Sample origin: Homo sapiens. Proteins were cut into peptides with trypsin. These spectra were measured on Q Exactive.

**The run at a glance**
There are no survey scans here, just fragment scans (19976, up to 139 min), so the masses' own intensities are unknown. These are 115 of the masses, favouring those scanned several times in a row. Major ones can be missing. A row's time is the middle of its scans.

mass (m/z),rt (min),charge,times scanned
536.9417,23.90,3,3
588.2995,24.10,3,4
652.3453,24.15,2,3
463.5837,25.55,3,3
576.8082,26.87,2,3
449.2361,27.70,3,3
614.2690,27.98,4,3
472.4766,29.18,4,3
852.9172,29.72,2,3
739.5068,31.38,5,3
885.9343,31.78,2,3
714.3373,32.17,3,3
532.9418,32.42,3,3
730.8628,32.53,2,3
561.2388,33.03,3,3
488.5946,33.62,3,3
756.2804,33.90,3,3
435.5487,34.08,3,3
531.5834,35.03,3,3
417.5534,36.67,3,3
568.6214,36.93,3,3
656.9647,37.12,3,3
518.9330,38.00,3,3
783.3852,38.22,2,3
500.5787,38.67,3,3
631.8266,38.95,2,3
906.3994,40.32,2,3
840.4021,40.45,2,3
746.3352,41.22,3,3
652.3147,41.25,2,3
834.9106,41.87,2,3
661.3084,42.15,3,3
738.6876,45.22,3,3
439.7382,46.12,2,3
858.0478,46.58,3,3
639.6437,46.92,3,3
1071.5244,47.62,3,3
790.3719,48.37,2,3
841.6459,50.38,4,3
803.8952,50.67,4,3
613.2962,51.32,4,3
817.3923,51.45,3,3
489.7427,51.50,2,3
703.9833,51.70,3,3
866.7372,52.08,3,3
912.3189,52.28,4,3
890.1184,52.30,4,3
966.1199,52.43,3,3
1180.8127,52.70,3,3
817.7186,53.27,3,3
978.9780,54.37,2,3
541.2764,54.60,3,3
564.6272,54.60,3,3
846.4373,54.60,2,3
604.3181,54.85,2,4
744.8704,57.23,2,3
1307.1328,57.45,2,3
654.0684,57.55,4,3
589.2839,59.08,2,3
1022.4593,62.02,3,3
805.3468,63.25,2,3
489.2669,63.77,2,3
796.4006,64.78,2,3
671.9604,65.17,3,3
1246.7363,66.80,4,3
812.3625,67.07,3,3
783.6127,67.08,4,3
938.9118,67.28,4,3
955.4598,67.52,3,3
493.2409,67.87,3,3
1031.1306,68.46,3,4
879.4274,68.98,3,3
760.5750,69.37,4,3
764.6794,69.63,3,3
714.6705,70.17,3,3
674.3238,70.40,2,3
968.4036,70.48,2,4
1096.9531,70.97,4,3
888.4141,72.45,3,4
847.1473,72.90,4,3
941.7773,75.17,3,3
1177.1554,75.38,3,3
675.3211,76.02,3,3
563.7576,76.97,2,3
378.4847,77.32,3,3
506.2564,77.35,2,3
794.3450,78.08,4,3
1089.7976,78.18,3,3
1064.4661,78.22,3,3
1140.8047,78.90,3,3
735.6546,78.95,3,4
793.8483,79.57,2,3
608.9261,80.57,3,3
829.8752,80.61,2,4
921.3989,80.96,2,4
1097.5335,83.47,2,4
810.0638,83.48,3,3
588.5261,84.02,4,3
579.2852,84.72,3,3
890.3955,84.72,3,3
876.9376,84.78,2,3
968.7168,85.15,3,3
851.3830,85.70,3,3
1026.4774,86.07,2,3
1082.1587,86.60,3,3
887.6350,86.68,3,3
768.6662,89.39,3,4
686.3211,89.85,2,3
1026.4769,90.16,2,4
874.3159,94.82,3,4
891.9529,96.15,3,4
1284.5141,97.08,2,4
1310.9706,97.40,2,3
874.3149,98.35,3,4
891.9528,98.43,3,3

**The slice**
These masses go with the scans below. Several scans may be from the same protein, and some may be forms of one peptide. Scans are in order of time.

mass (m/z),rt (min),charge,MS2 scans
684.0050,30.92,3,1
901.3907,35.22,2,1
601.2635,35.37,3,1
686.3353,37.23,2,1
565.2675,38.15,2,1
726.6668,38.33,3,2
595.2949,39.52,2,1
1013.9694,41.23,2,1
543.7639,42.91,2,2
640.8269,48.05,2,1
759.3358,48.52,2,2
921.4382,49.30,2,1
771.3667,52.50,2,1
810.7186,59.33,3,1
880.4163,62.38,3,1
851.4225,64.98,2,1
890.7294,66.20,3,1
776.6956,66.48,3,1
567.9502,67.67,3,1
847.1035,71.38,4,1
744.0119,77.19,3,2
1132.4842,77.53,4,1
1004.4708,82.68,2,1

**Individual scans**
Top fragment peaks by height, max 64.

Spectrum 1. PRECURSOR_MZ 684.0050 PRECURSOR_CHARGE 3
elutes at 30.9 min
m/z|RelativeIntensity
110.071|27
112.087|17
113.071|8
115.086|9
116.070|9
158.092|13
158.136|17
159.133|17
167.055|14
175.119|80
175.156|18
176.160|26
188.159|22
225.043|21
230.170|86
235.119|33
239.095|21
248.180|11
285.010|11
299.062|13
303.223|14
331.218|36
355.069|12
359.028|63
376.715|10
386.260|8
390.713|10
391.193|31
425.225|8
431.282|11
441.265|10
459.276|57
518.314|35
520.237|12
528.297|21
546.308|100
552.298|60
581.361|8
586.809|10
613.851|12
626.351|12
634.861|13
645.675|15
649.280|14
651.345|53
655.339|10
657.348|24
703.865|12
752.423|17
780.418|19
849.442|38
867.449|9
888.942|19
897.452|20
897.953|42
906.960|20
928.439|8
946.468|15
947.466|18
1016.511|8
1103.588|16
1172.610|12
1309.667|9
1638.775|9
Sequence: (tmt)-TQSPHS(ph)PK(tmt)EESER (very strong)
Protein: Rho GTPase-activating protein 21 (ARHGAP21, Q5T5U3)
Annotation: 546.308 b3 | 230.170 intact tag | 175.119 y1 | 552.298 y7++ | 459.276 b2 | 651.345 prec-H3PO4+++ | 849.442 b6-H3PO4 | 331.218 b1 | 518.314 a3 | 235.119 internal-PH | 391.193 y3 | 110.071 immonium H | 528.297 b3-H2O | 780.418 b5 | 752.423 a5 | 112.087 immonium R-NH3 | 1103.588 y7 | 303.223 a1 | 649.280 y5 | 158.092 y1-NH3 | 703.865 y10-H3PO4++ | 520.237 y4 | 1172.610 y8-H3PO4 | 431.282 a2 | 441.265 b2-H2O | 586.809 y8-H3PO4++ | 390.713 b5++ | 655.339 y9-H3PO4++ | 1309.667 y9-H3PO4 | 425.225 b6-H3PO4++

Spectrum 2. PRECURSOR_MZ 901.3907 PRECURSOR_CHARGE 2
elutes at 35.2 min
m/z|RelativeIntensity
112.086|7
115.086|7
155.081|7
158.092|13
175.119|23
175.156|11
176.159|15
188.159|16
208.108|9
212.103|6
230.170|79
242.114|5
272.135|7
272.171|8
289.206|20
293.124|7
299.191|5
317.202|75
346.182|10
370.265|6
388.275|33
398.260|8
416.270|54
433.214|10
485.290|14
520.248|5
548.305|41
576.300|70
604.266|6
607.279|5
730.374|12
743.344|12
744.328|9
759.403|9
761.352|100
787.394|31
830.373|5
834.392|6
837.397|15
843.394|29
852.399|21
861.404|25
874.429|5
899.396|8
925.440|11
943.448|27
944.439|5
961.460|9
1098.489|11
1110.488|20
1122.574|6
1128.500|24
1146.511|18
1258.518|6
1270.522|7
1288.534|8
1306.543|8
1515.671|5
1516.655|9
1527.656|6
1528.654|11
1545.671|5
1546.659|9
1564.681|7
Sequence: (tmt)-SVC(cam)PGGSS(ph)PGSSSGGGR (very strong)
Protein: Ankyrin repeat domain-containing protein SOWAHC (SOWAHC, Q53LP3)
Annotation: 761.352 y9 | 230.170 intact tag | 317.202 b1 | 576.300 b3 | 416.270 b2 | 548.305 a3 | 388.275 a2 | 787.394 b6 | 943.448 b8-H3PO4 | 1128.500 y14-H3PO4 | 175.119 y1 | 852.399 prec-H3PO4++ | 289.206 a1 | 158.092 y1-NH3 | 730.374 b5 | 743.344 y9-H2O | 346.182 y4 | 433.214 y5 | 744.328 y9-NH3 | 759.403 a6 | 398.260 b2-H2O | 1288.534 y15-H3PO4 | 272.135 y3-NH3 | 155.081 internal-PG | 112.086 immonium R-NH3 | 212.103 internal-PGG | 830.373 y10-H3PO4 | 607.279 y7 | 874.429 b7 | 242.114 internal-PGS | 520.248 y6

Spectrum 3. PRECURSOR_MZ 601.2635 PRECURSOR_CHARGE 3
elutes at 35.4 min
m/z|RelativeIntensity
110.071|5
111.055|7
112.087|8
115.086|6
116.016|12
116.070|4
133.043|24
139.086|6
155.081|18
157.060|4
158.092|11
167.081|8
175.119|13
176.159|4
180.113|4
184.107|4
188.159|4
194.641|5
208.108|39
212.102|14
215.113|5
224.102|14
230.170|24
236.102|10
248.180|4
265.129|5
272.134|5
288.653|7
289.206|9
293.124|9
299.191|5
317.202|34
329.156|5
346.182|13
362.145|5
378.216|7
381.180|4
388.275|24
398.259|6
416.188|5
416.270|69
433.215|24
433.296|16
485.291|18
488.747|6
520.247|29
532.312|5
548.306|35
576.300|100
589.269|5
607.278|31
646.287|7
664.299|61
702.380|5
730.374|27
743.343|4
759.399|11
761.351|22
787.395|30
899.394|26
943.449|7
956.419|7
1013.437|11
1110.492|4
The same neutral mass as scan 2, in a different charge state and at about the same time. Recurring here: scan 2's b5, b6, y1, y4, y5, y6, y7 and y9.
Sequence: (tmt)-SVC(cam)PGGSS(ph)PGSSSGGGR (moderate) / (tmt)-SVC(cam)PGGS(ph)SPGSSSGGGR (very weak)
The fragments leave the site open.
Protein: Ankyrin repeat domain-containing protein SOWAHC (SOWAHC, Q53LP3)
Annotation, taking the likeliest candidate: 576.300 b3 | 416.270 b2 | 664.299 y8 | 208.108 y5-H2O++ | 548.306 a3 | 317.202 b1 | 607.278 y7 | 787.395 b6 | 520.247 y6 | 730.374 b5 | 230.170 intact tag | 133.043 immonium C(cam) | 388.275 a2 | 433.215 y5 | 761.351 y9 | 155.081 internal-PG | 212.102 internal-PGG | 175.119 y1 | 346.182 y4 | 158.092 y1-NH3 | 759.399 a6 | 289.206 a1 | 112.087 immonium R-NH3 | 646.287 y8-H2O | 943.449 b8-H3PO4 | 398.259 b2-H2O | 589.269 y7-H2O | 215.113 y2-NH3 | 702.380 a5 | 272.134 y3-NH3 | 416.188 y5-NH3 | 329.156 y4-NH3 | 743.343 y9-H2O | 381.180 y9++

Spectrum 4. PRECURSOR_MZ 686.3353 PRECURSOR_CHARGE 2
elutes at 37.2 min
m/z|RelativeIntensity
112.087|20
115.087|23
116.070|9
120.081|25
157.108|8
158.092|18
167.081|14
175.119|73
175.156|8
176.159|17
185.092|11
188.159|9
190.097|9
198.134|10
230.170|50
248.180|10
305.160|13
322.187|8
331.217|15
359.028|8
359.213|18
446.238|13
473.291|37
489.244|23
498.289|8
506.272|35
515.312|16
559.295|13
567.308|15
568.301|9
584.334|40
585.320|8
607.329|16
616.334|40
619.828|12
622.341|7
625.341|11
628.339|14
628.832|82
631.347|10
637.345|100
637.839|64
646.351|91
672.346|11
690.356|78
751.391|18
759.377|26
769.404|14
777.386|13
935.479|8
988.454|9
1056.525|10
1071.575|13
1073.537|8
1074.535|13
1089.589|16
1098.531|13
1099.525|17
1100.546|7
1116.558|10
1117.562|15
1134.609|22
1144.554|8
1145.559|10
Sequence: (tmt)-ERS(ph)PSPSFR (strong) / (tmt)-ERSPS(ph)PSFR (very weak)
The fragments leave the site open.
Protein: Choline-phosphate cytidylyltransferase A (PCYT1A, P49585)
Annotation, taking the likeliest candidate: 637.345 prec-H3PO4++ | 690.356 y6 | 175.119 y1 | 230.170 intact tag | 584.334 b3-H3PO4 | 506.272 y4 | 759.377 y7-H3PO4 | 120.081 immonium F | 489.244 y4-NH3 | 112.087 immonium R-NH3 | 158.092 y1-NH3 | 359.213 b1 | 515.312 b2 | 331.217 a1 | 305.160 y2-NH3 | 672.346 y6-H2O | 322.187 y2 | 498.289 b2-NH3 | 157.108 y1-H2O

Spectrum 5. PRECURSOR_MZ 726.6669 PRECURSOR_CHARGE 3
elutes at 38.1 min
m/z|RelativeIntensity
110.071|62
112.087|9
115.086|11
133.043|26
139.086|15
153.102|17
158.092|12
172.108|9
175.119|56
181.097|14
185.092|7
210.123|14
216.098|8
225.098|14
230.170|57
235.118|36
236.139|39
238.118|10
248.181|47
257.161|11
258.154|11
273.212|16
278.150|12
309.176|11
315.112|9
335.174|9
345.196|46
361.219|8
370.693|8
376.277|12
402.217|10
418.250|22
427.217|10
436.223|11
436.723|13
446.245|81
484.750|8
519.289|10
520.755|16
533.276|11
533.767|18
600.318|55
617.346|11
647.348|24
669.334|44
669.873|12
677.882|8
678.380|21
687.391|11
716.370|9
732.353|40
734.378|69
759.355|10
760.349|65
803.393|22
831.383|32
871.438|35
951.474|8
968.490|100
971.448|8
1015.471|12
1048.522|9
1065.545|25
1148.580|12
Sequence: (tmt)-DTPGC(cam)ATT(ph)PPHSQASSVR (strong) / (tmt)-DTPGC(cam)AT(ph)TPPHSQASSVR (very weak)
The fragments leave the site open.
Protein: TATA box-binding protein-associated factor RNA polymerase I subunit C (TAF1C, Q15572)
Annotation, taking the likeliest candidate: 968.490 y9 | 446.245 b2 | 734.378 y7 | 760.349 b5 | 110.071 immonium H | 230.170 intact tag | 175.119 y1 | 600.318 b4 | 345.196 b1 | 732.353 a5 | 235.118 internal-PH | 871.438 y8 | 831.383 b6 | 133.043 immonium C(cam) | 1065.545 y10 | 647.348 y6 | 418.250 a2 | 803.393 a6 | 225.098 internal-HS | 1015.471 b8-H3PO4 | 158.092 y1-NH3 | 1148.580 y11-H3PO4 | 257.161 y2-NH3 | 436.223 y8++ | 533.276 y10++ | 427.217 y8-H2O++ | 519.289 y5 | 112.087 immonium R-NH3 | 1048.522 y10-NH3 | 172.108 y3-H2O++ | 315.112 internal-PGC(cam) | 716.370 y7-H2O | 484.750 y9++ | 216.098 internal-SQ | 361.219 y3

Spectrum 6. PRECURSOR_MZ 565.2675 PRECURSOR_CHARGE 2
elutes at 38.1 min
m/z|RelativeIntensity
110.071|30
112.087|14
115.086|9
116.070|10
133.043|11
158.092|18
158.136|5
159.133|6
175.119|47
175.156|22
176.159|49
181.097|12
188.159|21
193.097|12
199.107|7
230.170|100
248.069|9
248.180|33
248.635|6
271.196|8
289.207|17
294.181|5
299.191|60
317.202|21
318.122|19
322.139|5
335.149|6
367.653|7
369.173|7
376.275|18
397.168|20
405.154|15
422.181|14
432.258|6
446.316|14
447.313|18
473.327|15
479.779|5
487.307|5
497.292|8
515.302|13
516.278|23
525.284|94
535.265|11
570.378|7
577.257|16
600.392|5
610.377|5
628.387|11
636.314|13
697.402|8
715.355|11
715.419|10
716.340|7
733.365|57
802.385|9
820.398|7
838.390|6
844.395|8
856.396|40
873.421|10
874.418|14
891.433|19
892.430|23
Sequence: (tmt)-S(ph)PTLSC(cam)R (very strong)
Protein: Rho GTPase-activating protein 21 (ARHGAP21, Q5T5U3)
Annotation: 230.170 intact tag | 733.365 y6 | 175.119 y1 | 516.278 prec-H3PO4++ | 397.168 b1 | 318.122 y2-NH3 | 158.092 y1-NH3 | 577.257 b3-H2O | 405.154 y3-NH3 | 112.087 immonium R-NH3 | 422.181 y3 | 636.314 y5 | 715.355 y6-H2O | 535.265 y4 | 133.043 immonium C(cam) | 497.292 b3-H3PO4 | 697.402 b5-H3PO4 | 716.340 y6-NH3 | 369.173 a1 | 335.149 y2 | 610.377 b4-H3PO4

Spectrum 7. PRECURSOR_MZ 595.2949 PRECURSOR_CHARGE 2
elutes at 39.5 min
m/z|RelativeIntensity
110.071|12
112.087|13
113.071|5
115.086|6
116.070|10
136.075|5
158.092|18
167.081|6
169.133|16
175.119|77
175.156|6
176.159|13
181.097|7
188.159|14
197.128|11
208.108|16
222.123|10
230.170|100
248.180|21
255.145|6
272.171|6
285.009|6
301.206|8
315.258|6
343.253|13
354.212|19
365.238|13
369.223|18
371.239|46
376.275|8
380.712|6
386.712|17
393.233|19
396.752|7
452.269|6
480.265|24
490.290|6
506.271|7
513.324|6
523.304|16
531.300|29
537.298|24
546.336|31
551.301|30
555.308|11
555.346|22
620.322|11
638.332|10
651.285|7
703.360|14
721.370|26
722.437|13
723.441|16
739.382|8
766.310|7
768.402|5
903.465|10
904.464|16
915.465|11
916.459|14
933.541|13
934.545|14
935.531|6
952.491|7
Sequence: (tmt)-YSAST(ph)PVR (strong)
Protein: Centriolin (CNTRL, Q7Z7A1)
Annotation: 230.170 intact tag | 175.119 y1 | 371.239 y3 | 551.301 b3 | 721.370 b5-H3PO4 | 480.265 b2 | 354.212 y3-NH3 | 393.233 b1 | 158.092 y1-NH3 | 523.304 a3 | 365.238 a1 | 112.087 immonium R-NH3 | 620.322 b4-H2O | 638.332 b4 | 452.269 a2 | 136.075 immonium Y

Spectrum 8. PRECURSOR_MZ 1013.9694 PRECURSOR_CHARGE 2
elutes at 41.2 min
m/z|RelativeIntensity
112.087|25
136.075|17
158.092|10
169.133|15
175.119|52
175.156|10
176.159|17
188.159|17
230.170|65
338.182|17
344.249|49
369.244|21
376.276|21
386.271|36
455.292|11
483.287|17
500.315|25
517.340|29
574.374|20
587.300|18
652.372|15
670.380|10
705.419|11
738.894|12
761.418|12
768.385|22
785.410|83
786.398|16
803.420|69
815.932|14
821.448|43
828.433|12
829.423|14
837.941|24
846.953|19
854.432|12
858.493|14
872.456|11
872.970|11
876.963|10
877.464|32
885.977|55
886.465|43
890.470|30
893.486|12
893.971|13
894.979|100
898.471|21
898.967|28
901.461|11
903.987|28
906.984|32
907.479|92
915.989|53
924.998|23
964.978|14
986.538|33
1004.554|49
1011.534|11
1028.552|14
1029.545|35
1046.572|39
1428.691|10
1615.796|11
Sequence: (tmt)-RNSTDSRPVS(ph)VT(ph)YR (weak) / (tmt)-RNSTDS(ph)RPVSVT(ph)YR (very weak) / (tmt)-RNSTDS(ph)RPVS(ph)VTYR (very weak) / (tmt)-RNS(ph)TDS(ph)RPVSVTYR (very weak)
The fragments leave the site open.
Protein: WD repeat-containing protein 20 (WDR20, Q8TBZ3)
Annotation, taking the likeliest candidate: 785.410 b5-H2O | 803.420 b5 | 230.170 intact tag | 175.119 y1 | 386.271 b1 | 112.087 immonium R-NH3 | 500.315 b2 | 483.287 b2-NH3 | 338.182 y2 | 136.075 immonium Y | 786.398 b5-NH3 | 964.978 prec-H3PO4++ | 1028.552 b7-H2O | 670.380 b4-H2O | 158.092 y1-NH3

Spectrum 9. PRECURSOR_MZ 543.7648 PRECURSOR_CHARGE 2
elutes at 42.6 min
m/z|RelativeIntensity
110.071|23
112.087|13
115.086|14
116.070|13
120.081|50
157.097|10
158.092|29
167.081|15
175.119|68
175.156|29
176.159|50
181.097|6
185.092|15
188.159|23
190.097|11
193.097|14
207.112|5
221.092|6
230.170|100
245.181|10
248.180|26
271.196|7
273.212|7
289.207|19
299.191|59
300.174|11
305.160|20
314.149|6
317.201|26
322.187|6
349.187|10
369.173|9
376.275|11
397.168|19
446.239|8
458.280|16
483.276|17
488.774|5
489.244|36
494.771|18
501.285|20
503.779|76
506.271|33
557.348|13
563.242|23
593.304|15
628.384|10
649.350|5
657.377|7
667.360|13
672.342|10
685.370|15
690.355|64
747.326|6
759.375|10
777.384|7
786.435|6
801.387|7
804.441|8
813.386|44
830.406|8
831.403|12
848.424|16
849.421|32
Compared with scan 4, this peptide measures about 285.14 Da lighter. Recurring here: that scan's y1, y2, y4 and y6.
Sequence: (tmt)-S(ph)PSPSFR (very strong)
Protein: Choline-phosphate cytidylyltransferase A (PCYT1A, P49585)
Annotation: 230.170 intact tag | 175.119 y1 | 690.355 y6 | 120.081 immonium F | 489.244 y4-NH3 | 506.271 y4 | 158.092 y1-NH3 | 563.242 b3-H2O | 305.160 y2-NH3 | 397.168 b1 | 494.771 prec-H3PO4++ | 483.276 b3-H3PO4 | 593.304 y5 | 112.087 immonium R-NH3 | 667.360 b5-H3PO4 | 672.342 y6-H2O | 369.173 a1 | 322.187 y2 | 747.326 b5-H2O

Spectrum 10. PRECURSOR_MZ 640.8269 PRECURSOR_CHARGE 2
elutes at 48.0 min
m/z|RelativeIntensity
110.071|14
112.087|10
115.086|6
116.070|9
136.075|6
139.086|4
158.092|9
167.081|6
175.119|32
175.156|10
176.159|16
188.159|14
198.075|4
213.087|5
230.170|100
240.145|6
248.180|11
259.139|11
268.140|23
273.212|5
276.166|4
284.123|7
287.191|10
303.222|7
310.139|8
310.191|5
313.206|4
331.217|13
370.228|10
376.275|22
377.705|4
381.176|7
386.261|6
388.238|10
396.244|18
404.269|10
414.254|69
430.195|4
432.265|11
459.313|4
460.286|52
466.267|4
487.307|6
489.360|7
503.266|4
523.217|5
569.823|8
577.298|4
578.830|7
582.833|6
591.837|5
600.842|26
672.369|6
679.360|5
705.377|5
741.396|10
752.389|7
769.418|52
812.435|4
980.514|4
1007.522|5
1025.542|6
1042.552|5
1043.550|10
Sequence: (tmt)-TT(ph)PPDALTR (very strong)
Protein: Serine/threonine-protein kinase PAK 1 (PAK1, Q13153)
Annotation: 230.170 intact tag | 414.254 b2-H3PO4 | 769.418 y7 | 460.286 y4 | 175.119 y1 | 331.217 b1 | 259.139 y2-NH3 | 112.087 immonium R-NH3 | 158.092 y1-NH3 | 310.139 internal-PPD | 303.222 a1 | 284.123 internal-PDA | 752.389 y7-NH3 | 381.176 internal-PPDA | 672.369 y6 | 591.837 prec-H3PO4++ | 276.166 y2

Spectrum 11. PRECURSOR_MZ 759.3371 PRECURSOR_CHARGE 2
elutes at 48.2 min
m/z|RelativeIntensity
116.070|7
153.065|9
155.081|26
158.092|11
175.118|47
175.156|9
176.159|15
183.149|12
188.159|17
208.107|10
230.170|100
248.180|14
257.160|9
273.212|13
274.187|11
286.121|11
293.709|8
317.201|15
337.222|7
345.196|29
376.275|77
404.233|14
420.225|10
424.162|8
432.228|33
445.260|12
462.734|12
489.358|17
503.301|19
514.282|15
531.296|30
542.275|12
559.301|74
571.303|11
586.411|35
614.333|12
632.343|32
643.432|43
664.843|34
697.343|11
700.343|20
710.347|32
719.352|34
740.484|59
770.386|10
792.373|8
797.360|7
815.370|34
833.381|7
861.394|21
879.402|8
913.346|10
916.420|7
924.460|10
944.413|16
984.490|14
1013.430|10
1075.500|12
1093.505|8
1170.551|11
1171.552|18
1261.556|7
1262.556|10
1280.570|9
Sequence: (tmt)-DSVTC(cam)S(ph)PGMVR (very strong)
Protein: DnaJ homolog subfamily C member 1 (DNAJC1, Q96KC8)
Annotation: 230.170 intact tag | 559.301 y5 | 175.118 y1 | 432.228 b2 | 632.343 b4 | 710.347 prec-H3PO4++ | 531.296 b3 | 345.196 b1 | 861.394 b6-H3PO4 | 503.301 a3 | 317.201 a1 | 404.233 a2 | 1075.500 y10-H3PO4 | 542.275 y5-NH3 | 614.333 b4-H2O | 274.187 y2 | 286.121 internal-PGM | 158.092 y1-NH3 | 257.160 y2-NH3 | 792.373 b5

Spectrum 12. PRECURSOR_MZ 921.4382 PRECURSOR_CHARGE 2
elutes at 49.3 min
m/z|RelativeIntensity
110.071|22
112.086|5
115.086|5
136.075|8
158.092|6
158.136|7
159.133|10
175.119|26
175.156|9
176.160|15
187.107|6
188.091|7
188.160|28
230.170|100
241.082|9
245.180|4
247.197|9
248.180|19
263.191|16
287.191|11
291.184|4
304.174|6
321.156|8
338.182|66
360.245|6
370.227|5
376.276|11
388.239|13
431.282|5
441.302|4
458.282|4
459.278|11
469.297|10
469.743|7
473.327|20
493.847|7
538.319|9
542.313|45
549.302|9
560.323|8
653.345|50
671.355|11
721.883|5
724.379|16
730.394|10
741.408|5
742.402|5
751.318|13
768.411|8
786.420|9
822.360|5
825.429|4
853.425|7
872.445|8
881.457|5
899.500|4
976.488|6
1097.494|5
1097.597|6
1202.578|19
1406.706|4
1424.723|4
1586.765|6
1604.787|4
Sequence: (tmt)-GTAT(ph)PELHTATDYR (moderate) / (tmt)-GTATPELHT(ph)ATDYR (very weak) / (tmt)-GTATPELHTAT(ph)DYR (very weak)
The fragments leave the site open.
Protein: A-kinase anchor protein 13 (AKAP13, Q12802)
Annotation, taking the likeliest candidate: 230.170 intact tag | 338.182 y2 | 542.313 b4-H3PO4 | 175.119 y1 | 110.071 immonium H | 1202.578 y10 | 388.239 b2 | 287.191 b1 | 459.278 b3 | 872.445 prec-H3PO4++ | 768.411 b6-H3PO4 | 321.156 y2-NH3 | 136.075 immonium Y | 976.488 y8 | 360.245 a2 | 158.092 y1-NH3 | 112.086 immonium R-NH3 | 431.282 a3 | 370.227 b2-H2O | 1406.706 b12-H3PO4

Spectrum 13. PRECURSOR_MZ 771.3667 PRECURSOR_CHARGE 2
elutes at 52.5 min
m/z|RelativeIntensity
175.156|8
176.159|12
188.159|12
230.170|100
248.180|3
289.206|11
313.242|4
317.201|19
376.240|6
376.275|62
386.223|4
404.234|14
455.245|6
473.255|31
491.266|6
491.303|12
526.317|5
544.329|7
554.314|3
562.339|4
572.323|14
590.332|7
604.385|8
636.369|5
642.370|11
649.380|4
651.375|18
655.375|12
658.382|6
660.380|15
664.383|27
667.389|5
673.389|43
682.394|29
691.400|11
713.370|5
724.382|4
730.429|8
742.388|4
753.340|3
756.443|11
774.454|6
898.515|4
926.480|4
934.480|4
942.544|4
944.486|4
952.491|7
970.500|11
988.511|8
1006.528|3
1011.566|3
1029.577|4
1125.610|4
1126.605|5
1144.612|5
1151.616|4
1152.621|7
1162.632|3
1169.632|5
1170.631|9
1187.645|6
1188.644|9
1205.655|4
Sequence: (tmt)-SSS(ph)VT(ph)SIDK(tmt) (weak) / (tmt)-SSSVT(ph)S(ph)IDK(tmt) (very weak) / (tmt)-SSS(ph)VTS(ph)IDK(tmt) (very weak)
The fragments leave the site open.
Protein: Syntaxin-binding protein 5 (STXBP5, Q5T5C0)
Annotation, taking the likeliest candidate: 230.170 intact tag | 376.275 y1 | 473.255 b3-H3PO4 | 317.201 b1 | 572.323 b4-H3PO4 | 404.234 b2 | 491.303 y2 | 289.206 a1 | 604.385 y3 | 376.240 a2 | 774.454 y5-H3PO4 | 386.223 b2-H2O | 753.340 b5-H3PO4

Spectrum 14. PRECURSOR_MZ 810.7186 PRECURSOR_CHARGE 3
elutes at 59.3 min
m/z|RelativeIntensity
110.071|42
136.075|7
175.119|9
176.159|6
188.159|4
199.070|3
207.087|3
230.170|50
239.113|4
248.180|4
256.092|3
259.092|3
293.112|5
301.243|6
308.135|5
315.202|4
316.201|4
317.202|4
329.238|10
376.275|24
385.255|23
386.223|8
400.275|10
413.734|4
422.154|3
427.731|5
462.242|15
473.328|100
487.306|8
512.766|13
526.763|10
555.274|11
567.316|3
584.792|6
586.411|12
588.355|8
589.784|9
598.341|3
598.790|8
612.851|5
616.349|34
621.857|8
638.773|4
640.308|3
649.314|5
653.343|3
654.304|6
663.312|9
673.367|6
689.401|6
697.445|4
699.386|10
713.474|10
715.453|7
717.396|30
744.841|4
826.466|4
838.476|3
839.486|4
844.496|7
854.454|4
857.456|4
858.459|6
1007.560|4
Sequence: (tmt)-VASETHS(ph)EGSEYEELPK(tmt) (very strong)
Protein: Protein PRRC2B (PRRC2B, Q5JSZ5)
Annotation: 473.328 y2 | 230.170 intact tag | 110.071 immonium H | 616.349 b4 | 717.396 b5 | 376.275 y1 | 462.242 b7-H3PO4++ | 586.411 y3 | 555.274 b9-H3PO4++ | 400.275 b2 | 329.238 b1 | 526.763 b8-H3PO4++ | 699.386 b5-H2O | 663.312 b11-H3PO4++ | 487.306 b3 | 588.355 a4 | 598.790 b10-H3PO4++ | 136.075 immonium Y | 715.453 y4 | 844.496 y5 | 689.401 a5 | 301.243 a1 | 427.731 b6++ | 293.112 internal-EY | 1007.560 y6 | 826.466 a6 | 638.773 b10-H2O++ | 744.841 b12-H3PO4++ | 239.113 internal-TH | 854.454 b6 | 697.445 y4-H2O | 598.341 b4-H2O | 422.154 internal-EYE | 259.092 internal-EE

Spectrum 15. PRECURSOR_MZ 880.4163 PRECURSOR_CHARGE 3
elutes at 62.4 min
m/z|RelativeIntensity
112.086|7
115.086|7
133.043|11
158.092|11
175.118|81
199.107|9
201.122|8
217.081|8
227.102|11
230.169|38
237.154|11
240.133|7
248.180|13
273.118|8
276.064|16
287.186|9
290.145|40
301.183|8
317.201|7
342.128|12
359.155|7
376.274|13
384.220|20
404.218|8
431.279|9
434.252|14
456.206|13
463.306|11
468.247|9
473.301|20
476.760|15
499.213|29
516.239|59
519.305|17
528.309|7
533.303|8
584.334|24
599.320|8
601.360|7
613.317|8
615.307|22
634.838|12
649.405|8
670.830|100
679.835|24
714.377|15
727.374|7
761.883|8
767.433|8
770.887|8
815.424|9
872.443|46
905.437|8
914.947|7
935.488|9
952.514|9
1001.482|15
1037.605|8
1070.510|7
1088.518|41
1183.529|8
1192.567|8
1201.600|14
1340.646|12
Sequence: (tmt)-SRQPS(ph)GAGLC(cam)DISEGTVVPEDR (very strong)
Protein: Syntaxin-binding protein 5 (STXBP5, Q5T5C0)
Annotation: 670.830 b11-H3PO4++ | 175.118 y1 | 516.239 y4 | 872.443 y8 | 1088.518 y10 | 290.145 y2 | 230.169 intact tag | 499.213 y4-NH3 | 584.334 b3-NH3 | 615.307 y5 | 473.301 b2 | 384.220 b5-H3PO4++ | 276.064 internal-C(cam)D | 1001.482 y9 | 714.377 y6 | 476.760 b8-H3PO4++ | 1201.600 y11 | 342.128 internal-PED | 1340.646 b11-H3PO4 | 237.154 b2++ | 158.092 y1-NH3 | 227.102 internal-PE | 133.043 immonium C(cam) | 199.107 internal-PE-CO | 815.424 y7 | 952.514 b8-H3PO4 | 217.081 internal-SE | 301.183 b3++ | 201.122 internal-IS | 533.303 b9-H3PO4++ | 770.887 b13-H3PO4++ | 613.317 b10-H3PO4++ | 767.433 b5-H3PO4 | 273.118 y2-NH3 | 112.086 immonium R-NH3 | 317.201 b1 | 1070.510 y10-H2O | 601.360 b3 | 727.374 b12-H3PO4++

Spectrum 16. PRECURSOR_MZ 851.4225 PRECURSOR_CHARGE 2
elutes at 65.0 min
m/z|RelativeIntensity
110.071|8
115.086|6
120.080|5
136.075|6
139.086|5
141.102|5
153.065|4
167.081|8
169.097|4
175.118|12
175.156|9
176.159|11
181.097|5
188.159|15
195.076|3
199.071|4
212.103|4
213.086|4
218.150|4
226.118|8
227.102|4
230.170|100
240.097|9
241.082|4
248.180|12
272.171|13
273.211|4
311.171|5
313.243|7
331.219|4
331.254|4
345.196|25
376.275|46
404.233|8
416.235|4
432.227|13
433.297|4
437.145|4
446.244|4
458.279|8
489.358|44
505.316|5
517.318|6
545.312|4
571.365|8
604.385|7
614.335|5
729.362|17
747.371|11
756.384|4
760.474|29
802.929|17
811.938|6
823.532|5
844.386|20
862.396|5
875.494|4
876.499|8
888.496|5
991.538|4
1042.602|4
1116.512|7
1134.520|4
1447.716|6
Sequence: (tmt)-DSLS(ph)DDGVDLK(tmt) (very strong)
Protein: Tyrosine-protein kinase Lyn (LYN, P07948)
Annotation: 230.170 intact tag | 376.275 y1 | 489.358 y2 | 760.474 y5 | 345.196 b1 | 844.386 b6-H3PO4 | 729.362 b5-H3PO4 | 432.227 b2 | 404.233 a2 | 604.385 y3 | 517.318 a3 | 614.335 b4-H3PO4 | 875.494 y6 | 545.312 b3

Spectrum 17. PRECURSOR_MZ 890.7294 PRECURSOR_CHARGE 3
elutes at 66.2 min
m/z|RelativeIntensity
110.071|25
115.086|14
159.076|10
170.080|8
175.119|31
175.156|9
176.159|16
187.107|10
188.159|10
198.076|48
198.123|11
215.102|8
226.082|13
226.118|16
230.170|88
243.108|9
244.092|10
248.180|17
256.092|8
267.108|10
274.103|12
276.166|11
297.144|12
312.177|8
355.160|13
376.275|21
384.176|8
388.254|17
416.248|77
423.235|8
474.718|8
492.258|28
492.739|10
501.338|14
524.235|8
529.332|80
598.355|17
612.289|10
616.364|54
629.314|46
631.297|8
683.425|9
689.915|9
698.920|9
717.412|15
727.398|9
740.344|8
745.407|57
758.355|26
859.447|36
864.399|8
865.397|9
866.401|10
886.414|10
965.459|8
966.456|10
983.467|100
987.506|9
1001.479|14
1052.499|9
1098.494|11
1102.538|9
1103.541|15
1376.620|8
Sequence: (tmt)-WISENQDSADVDPQEHS(ph)FTR (very strong)
Protein: Probable E3 ubiquitin-protein ligase HERC1 (HERC1, Q15751)
Annotation: 983.467 y8-H3PO4 | 230.170 intact tag | 529.332 b2 | 416.248 b1 | 745.407 b4 | 616.364 b3 | 629.314 y5-H3PO4 | 859.447 b5 | 175.119 y1 | 492.258 y4-H3PO4 | 758.355 y6-H3PO4 | 110.071 immonium H | 598.355 b3-H2O | 388.254 a1 | 226.118 internal-PQ | 717.412 a4 | 501.338 a2 | 226.082 internal-EN-H2O | 355.160 internal-PQE | 274.103 internal-DSA | 1098.494 y9-H3PO4 | 276.166 y2 | 198.123 internal-PQ-CO | 886.414 y7-H3PO4 | 187.107 internal-DV-CO | 244.092 internal-EN | 267.108 internal-EH | 159.076 internal-SA | 243.108 internal-NQ | 727.398 b4-H2O | 987.506 b6 | 1102.538 b7 | 423.235 y3 | 256.092 internal-DSA-H2O | 215.102 internal-DV

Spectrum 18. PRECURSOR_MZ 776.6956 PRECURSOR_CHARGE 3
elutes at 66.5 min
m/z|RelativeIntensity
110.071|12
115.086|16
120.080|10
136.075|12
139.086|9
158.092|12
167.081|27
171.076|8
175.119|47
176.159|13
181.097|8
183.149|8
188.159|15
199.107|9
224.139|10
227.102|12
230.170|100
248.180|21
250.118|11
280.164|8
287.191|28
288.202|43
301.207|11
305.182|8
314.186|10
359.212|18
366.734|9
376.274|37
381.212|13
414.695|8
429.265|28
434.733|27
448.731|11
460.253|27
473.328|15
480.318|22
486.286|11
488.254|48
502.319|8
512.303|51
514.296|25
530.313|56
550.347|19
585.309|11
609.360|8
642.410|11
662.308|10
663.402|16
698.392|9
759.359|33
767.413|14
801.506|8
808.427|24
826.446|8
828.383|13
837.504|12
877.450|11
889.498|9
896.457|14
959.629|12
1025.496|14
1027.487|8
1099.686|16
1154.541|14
Sequence: (tmt)-AQTPPISS(ph)LPTS(ph)PSDEVGR (weak) / (tmt)-AQTPPIS(ph)SLPTS(ph)PSDEVGR (very weak) / (tmt)-AQTPPISSLPT(ph)S(ph)PSDEVGR (very weak)
The fragments leave the site open.
Protein: Probable E3 ubiquitin-protein ligase HERC1 (HERC1, Q15751)
Annotation, taking the likeliest candidate: 230.170 intact tag | 530.313 b3 | 512.303 b3-H2O | 175.119 y1 | 759.359 y7 | 429.265 b2 | 460.253 y4 | 828.383 y8-H3PO4 | 837.504 b6 | 158.092 y1-NH3 | 301.207 b1 | 662.308 y6 | 314.186 y3-NH3 | 502.319 a3 | 609.360 b4-H2O | 414.695 y8-H3PO4++

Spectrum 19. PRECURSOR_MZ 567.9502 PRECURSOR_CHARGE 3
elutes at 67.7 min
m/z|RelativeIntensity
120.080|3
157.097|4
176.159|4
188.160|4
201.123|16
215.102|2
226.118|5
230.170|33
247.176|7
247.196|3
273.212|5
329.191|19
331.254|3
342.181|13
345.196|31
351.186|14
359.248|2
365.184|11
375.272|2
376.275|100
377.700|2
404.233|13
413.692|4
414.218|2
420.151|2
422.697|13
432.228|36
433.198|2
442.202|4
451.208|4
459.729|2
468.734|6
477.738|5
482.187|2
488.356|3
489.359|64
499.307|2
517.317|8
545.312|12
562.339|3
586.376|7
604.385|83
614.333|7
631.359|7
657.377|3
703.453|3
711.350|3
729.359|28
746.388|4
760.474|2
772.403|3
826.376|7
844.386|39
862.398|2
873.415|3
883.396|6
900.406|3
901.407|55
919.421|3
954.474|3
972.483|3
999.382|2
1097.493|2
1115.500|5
The same neutral mass as scan 16, at another charge, but 3 min later. Shared peaks include scan 16's b1, b2, b3, y1, y2, y3 and y5.
Sequence: (tmt)-DSLS(ph)DDGVDLK(tmt) (very strong)
Protein: Tyrosine-protein kinase Lyn (LYN, P07948)
Annotation: 376.275 y1 | 604.385 y3 | 489.359 y2 | 901.407 b7-H3PO4 | 844.386 b6-H3PO4 | 432.228 b2 | 230.170 intact tag | 345.196 b1 | 729.359 b5-H3PO4 | 201.123 internal-SL | 404.233 a2 | 545.312 b3 | 517.317 a3 | 586.376 y3-H2O | 614.333 b4-H3PO4 | 1115.500 b9-H3PO4 | 157.097 internal-GV | 703.453 y4 | 215.102 internal-VD | 760.474 y5 | 999.382 b7 | 359.248 y1-NH3 | 414.218 b2-H2O

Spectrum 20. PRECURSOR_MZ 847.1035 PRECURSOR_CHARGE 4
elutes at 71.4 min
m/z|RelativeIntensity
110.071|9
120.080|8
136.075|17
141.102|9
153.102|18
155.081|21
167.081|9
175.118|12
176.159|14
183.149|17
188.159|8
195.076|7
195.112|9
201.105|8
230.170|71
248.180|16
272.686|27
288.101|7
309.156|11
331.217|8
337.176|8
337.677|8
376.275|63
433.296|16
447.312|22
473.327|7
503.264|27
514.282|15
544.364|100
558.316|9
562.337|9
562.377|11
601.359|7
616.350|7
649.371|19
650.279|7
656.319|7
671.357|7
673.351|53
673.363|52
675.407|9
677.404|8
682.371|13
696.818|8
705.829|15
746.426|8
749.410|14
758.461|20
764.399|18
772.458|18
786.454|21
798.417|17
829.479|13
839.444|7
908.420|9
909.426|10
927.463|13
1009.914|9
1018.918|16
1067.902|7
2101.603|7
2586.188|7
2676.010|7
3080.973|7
Sequence: (tmt)-GRDDPGQQET(ph)DS(ph)S(ph)EDEDIIGPMPAK(tmt) (moderate)
Protein: GPALPP motifs-containing protein 1 (GPALPP1, Q8IXQ4), if the peptide is right
Annotation: 544.364 y3 | 230.170 intact tag | 376.275 y1 | 673.351 b4 | 272.686 y3++ | 447.312 y2 | 772.458 y5 | 705.829 b11-H3PO4++ | 829.479 y6 | 558.316 b3 | 675.407 y4 | 337.176 b4++ | 656.319 b4-NH3

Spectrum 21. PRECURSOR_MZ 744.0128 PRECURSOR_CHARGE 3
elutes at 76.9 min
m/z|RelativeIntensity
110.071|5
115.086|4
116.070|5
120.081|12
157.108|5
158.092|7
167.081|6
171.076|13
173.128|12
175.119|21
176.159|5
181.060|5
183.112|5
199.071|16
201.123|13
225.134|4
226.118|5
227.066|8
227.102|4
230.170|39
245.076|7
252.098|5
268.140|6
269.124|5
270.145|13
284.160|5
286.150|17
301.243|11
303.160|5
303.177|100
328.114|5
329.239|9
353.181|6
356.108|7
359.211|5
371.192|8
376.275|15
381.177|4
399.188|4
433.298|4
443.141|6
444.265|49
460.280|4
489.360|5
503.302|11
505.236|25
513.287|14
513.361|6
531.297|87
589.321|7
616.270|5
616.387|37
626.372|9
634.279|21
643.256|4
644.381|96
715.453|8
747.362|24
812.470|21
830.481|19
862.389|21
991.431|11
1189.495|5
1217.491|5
Sequence: (tmt)-VDSLVSLS(ph)EEDLESDQR (strong)
Protein: A-kinase anchor protein 13 (AKAP13, Q12802)
Annotation: 303.177 y2 | 644.381 b4 | 531.297 b3 | 444.265 b2 | 230.170 intact tag | 616.387 a4 | 505.236 y4 | 747.362 y6 | 812.470 b6-H2O | 175.119 y1 | 634.279 y5 | 862.389 y7 | 830.481 b6 | 286.150 y2-NH3 | 513.287 b3-H2O | 201.123 internal-SL | 173.128 internal-SL-CO | 991.431 y8 | 503.302 a3 | 301.243 a1 | 626.372 b4-H2O | 329.239 b1 | 227.066 internal-ED-H2O | 158.092 y1-NH3 | 245.076 internal-ED | 157.108 y1-H2O | 616.270 y5-H2O | 1189.495 y10-H3PO4 | 183.112 internal-SL-H2O

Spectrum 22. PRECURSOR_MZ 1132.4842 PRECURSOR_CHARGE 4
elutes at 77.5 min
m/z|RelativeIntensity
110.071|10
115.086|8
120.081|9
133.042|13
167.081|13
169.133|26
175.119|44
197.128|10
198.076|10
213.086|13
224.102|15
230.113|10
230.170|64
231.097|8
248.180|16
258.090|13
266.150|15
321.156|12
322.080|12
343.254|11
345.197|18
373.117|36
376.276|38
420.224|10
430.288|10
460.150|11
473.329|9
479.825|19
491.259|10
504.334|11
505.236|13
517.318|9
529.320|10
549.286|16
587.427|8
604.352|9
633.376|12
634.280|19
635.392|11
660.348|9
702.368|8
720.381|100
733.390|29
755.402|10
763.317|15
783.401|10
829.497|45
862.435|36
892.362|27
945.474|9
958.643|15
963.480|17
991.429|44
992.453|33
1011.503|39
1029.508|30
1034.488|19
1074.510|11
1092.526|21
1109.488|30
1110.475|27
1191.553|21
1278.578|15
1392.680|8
Sequence: (tmt)-LSSSEETESTQC(cam)C(cam)PGSPVAQTES(ph)PC(cam)DLSSIVEEENTDR picked at isotope +2 (very weak) / (tmt)-LSSSEETESTQC(cam)C(cam)PGS(ph)PVAQTESPC(cam)DLSSIVEEENTDR picked at isotope +2 (very weak) / (tmt)-LSSSEETES(ph)TQC(cam)C(cam)PGSPVAQTESPC(cam)DLSSIVEEENTDR picked at isotope +2 (very weak) / (tmt)-LSSSEETEST(ph)QC(cam)C(cam)PGSPVAQTESPC(cam)DLSSIVEEENTDR picked at isotope +2 (very weak)
The fragments leave the site open.
Protein: A-kinase anchor protein 13 (AKAP13, Q12802)
Annotation, taking the likeliest candidate: 230.170 intact tag | 175.119 y1 | 991.429 y8 | 373.117 internal-PC(cam)D | 862.435 b6 | 733.390 b5 | 892.362 y7 | 1092.526 b8 | 1191.553 y10 | 634.280 y5 | 963.480 b7 | 1278.578 y11 | 763.317 y6 | 505.236 y4 | 133.042 immonium C(cam) | 343.254 b1 | 1074.510 b8-H2O | 430.288 b2 | 604.352 b4 | 517.318 b3 | 945.474 b7-H2O

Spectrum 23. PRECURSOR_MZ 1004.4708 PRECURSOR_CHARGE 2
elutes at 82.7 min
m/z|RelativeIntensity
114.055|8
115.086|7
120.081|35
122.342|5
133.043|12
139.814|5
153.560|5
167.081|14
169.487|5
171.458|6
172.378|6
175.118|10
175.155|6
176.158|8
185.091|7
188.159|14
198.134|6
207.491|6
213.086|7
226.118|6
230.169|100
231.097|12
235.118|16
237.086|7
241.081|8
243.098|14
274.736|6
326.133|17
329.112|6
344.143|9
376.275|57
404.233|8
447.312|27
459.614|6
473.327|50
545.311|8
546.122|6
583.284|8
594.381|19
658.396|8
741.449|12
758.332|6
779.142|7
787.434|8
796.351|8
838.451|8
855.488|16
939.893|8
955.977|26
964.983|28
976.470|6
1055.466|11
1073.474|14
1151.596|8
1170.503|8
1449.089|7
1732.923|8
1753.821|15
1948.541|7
Sequence: (ac)-AETEERS(ph)LDNFFAK(tmt) (very strong)
Protein: Protein CDV3 homolog (CDV3, Q9UKY7)
Annotation: 230.169 intact tag | 376.275 y1 | 120.081 immonium F | 447.312 y2 | 594.381 y3 | 326.133 b3-H2O | 855.488 y5 | 243.098 b2 | 741.449 y4 | 1055.466 b9-H3PO4 | 344.143 b3 | 114.055 b1 | 758.332 b6

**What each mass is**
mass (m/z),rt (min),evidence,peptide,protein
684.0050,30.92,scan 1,(tmt)-TQSPHS(ph)PK(tmt)EESER,ARHGAP21
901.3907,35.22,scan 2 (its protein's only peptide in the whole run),(tmt)-SVC(cam)PGGSS(ph)PGSSSGGGR,SOWAHC (rests on one peptide)
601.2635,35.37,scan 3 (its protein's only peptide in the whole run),(tmt)-SVC(cam)PGGSS(ph)PGSSSGGGR (site uncertain),SOWAHC (rests on one peptide)
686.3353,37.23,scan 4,(tmt)-ERS(ph)PSPSFR (site uncertain),PCYT1A
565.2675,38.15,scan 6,(tmt)-S(ph)PTLSC(cam)R,ARHGAP21
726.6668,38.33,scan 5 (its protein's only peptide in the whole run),(tmt)-DTPGC(cam)ATT(ph)PPHSQASSVR (site uncertain),TAF1C (rests on one peptide)
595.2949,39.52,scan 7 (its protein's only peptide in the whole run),(tmt)-YSAST(ph)PVR,CNTRL (rests on one peptide)
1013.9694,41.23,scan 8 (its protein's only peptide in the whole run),(tmt)-RNSTDSRPVS(ph)VT(ph)YR (site uncertain),WDR20 (rests on one peptide)
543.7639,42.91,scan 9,(tmt)-S(ph)PSPSFR,PCYT1A
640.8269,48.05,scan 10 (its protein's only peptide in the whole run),(tmt)-TT(ph)PPDALTR,PAK1 (rests on one peptide)
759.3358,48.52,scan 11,(tmt)-DSVTC(cam)S(ph)PGMVR,DNAJC1
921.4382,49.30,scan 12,(tmt)-GTAT(ph)PELHTATDYR (site uncertain),AKAP13
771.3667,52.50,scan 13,(tmt)-SSS(ph)VT(ph)SIDK(tmt) (site uncertain),STXBP5
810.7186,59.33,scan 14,(tmt)-VASETHS(ph)EGSEYEELPK(tmt),PRRC2B
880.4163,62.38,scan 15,(tmt)-SRQPS(ph)GAGLC(cam)DISEGTVVPEDR,STXBP5
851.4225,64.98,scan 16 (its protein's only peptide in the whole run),(tmt)-DSLS(ph)DDGVDLK(tmt),LYN (rests on one peptide)
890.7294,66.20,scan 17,(tmt)-WISENQDSADVDPQEHS(ph)FTR,HERC1
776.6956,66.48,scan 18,(tmt)-AQTPPISS(ph)LPTS(ph)PSDEVGR (site uncertain),HERC1
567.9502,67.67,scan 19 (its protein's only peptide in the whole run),(tmt)-DSLS(ph)DDGVDLK(tmt),LYN (rests on one peptide)
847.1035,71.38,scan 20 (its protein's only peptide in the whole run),(tmt)-GRDDPGQQET(ph)DS(ph)S(ph)EDEDIIGPMPAK(tmt) (uncertain),"GPALPP1, if the peptide is right (rests on one peptide)"
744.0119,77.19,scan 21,(tmt)-VDSLVSLS(ph)EEDLESDQR,AKAP13
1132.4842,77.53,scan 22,(tmt)-LSSSEETESTQC(cam)C(cam)PGSPVAQTES(ph)PC(cam)DLSSIVEEENTDR picked at isotope +2 (site uncertain),AKAP13
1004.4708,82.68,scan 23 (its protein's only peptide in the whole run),(ac)-AETEERS(ph)LDNFFAK(tmt),CDV3 (rests on one peptide)

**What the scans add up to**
- Scans 1 and 6: 2 peptides of Rho GTPase-activating protein 21 (ARHGAP21, Q5T5U3). These scans cover residues 1094-1106 and 1514-1520 of its 1958 residues.
- Scans 4 and 9: 2 peptides of Choline-phosphate cytidylyltransferase A (PCYT1A, P49585). These scans cover residues 327-335 of its 367 residues.
- Scans 12, 21 and 22: 3 peptides of A-kinase anchor protein 13 (AKAP13, Q12802). These scans cover residues 330-367, 812-825 and 1640-1656 of its 2813 residues.
- Scans 13 and 15: 2 peptides of Syntaxin-binding protein 5 (STXBP5, Q5T5C0). These scans cover residues 688-709 and 780-788 of its 1151 residues.
- Scans 17 and 18: 2 peptides of Probable E3 ubiquitin-protein ligase HERC1 (HERC1, Q15751). These scans cover residues 1326-1345 and 2699-2717 of its 4861 residues.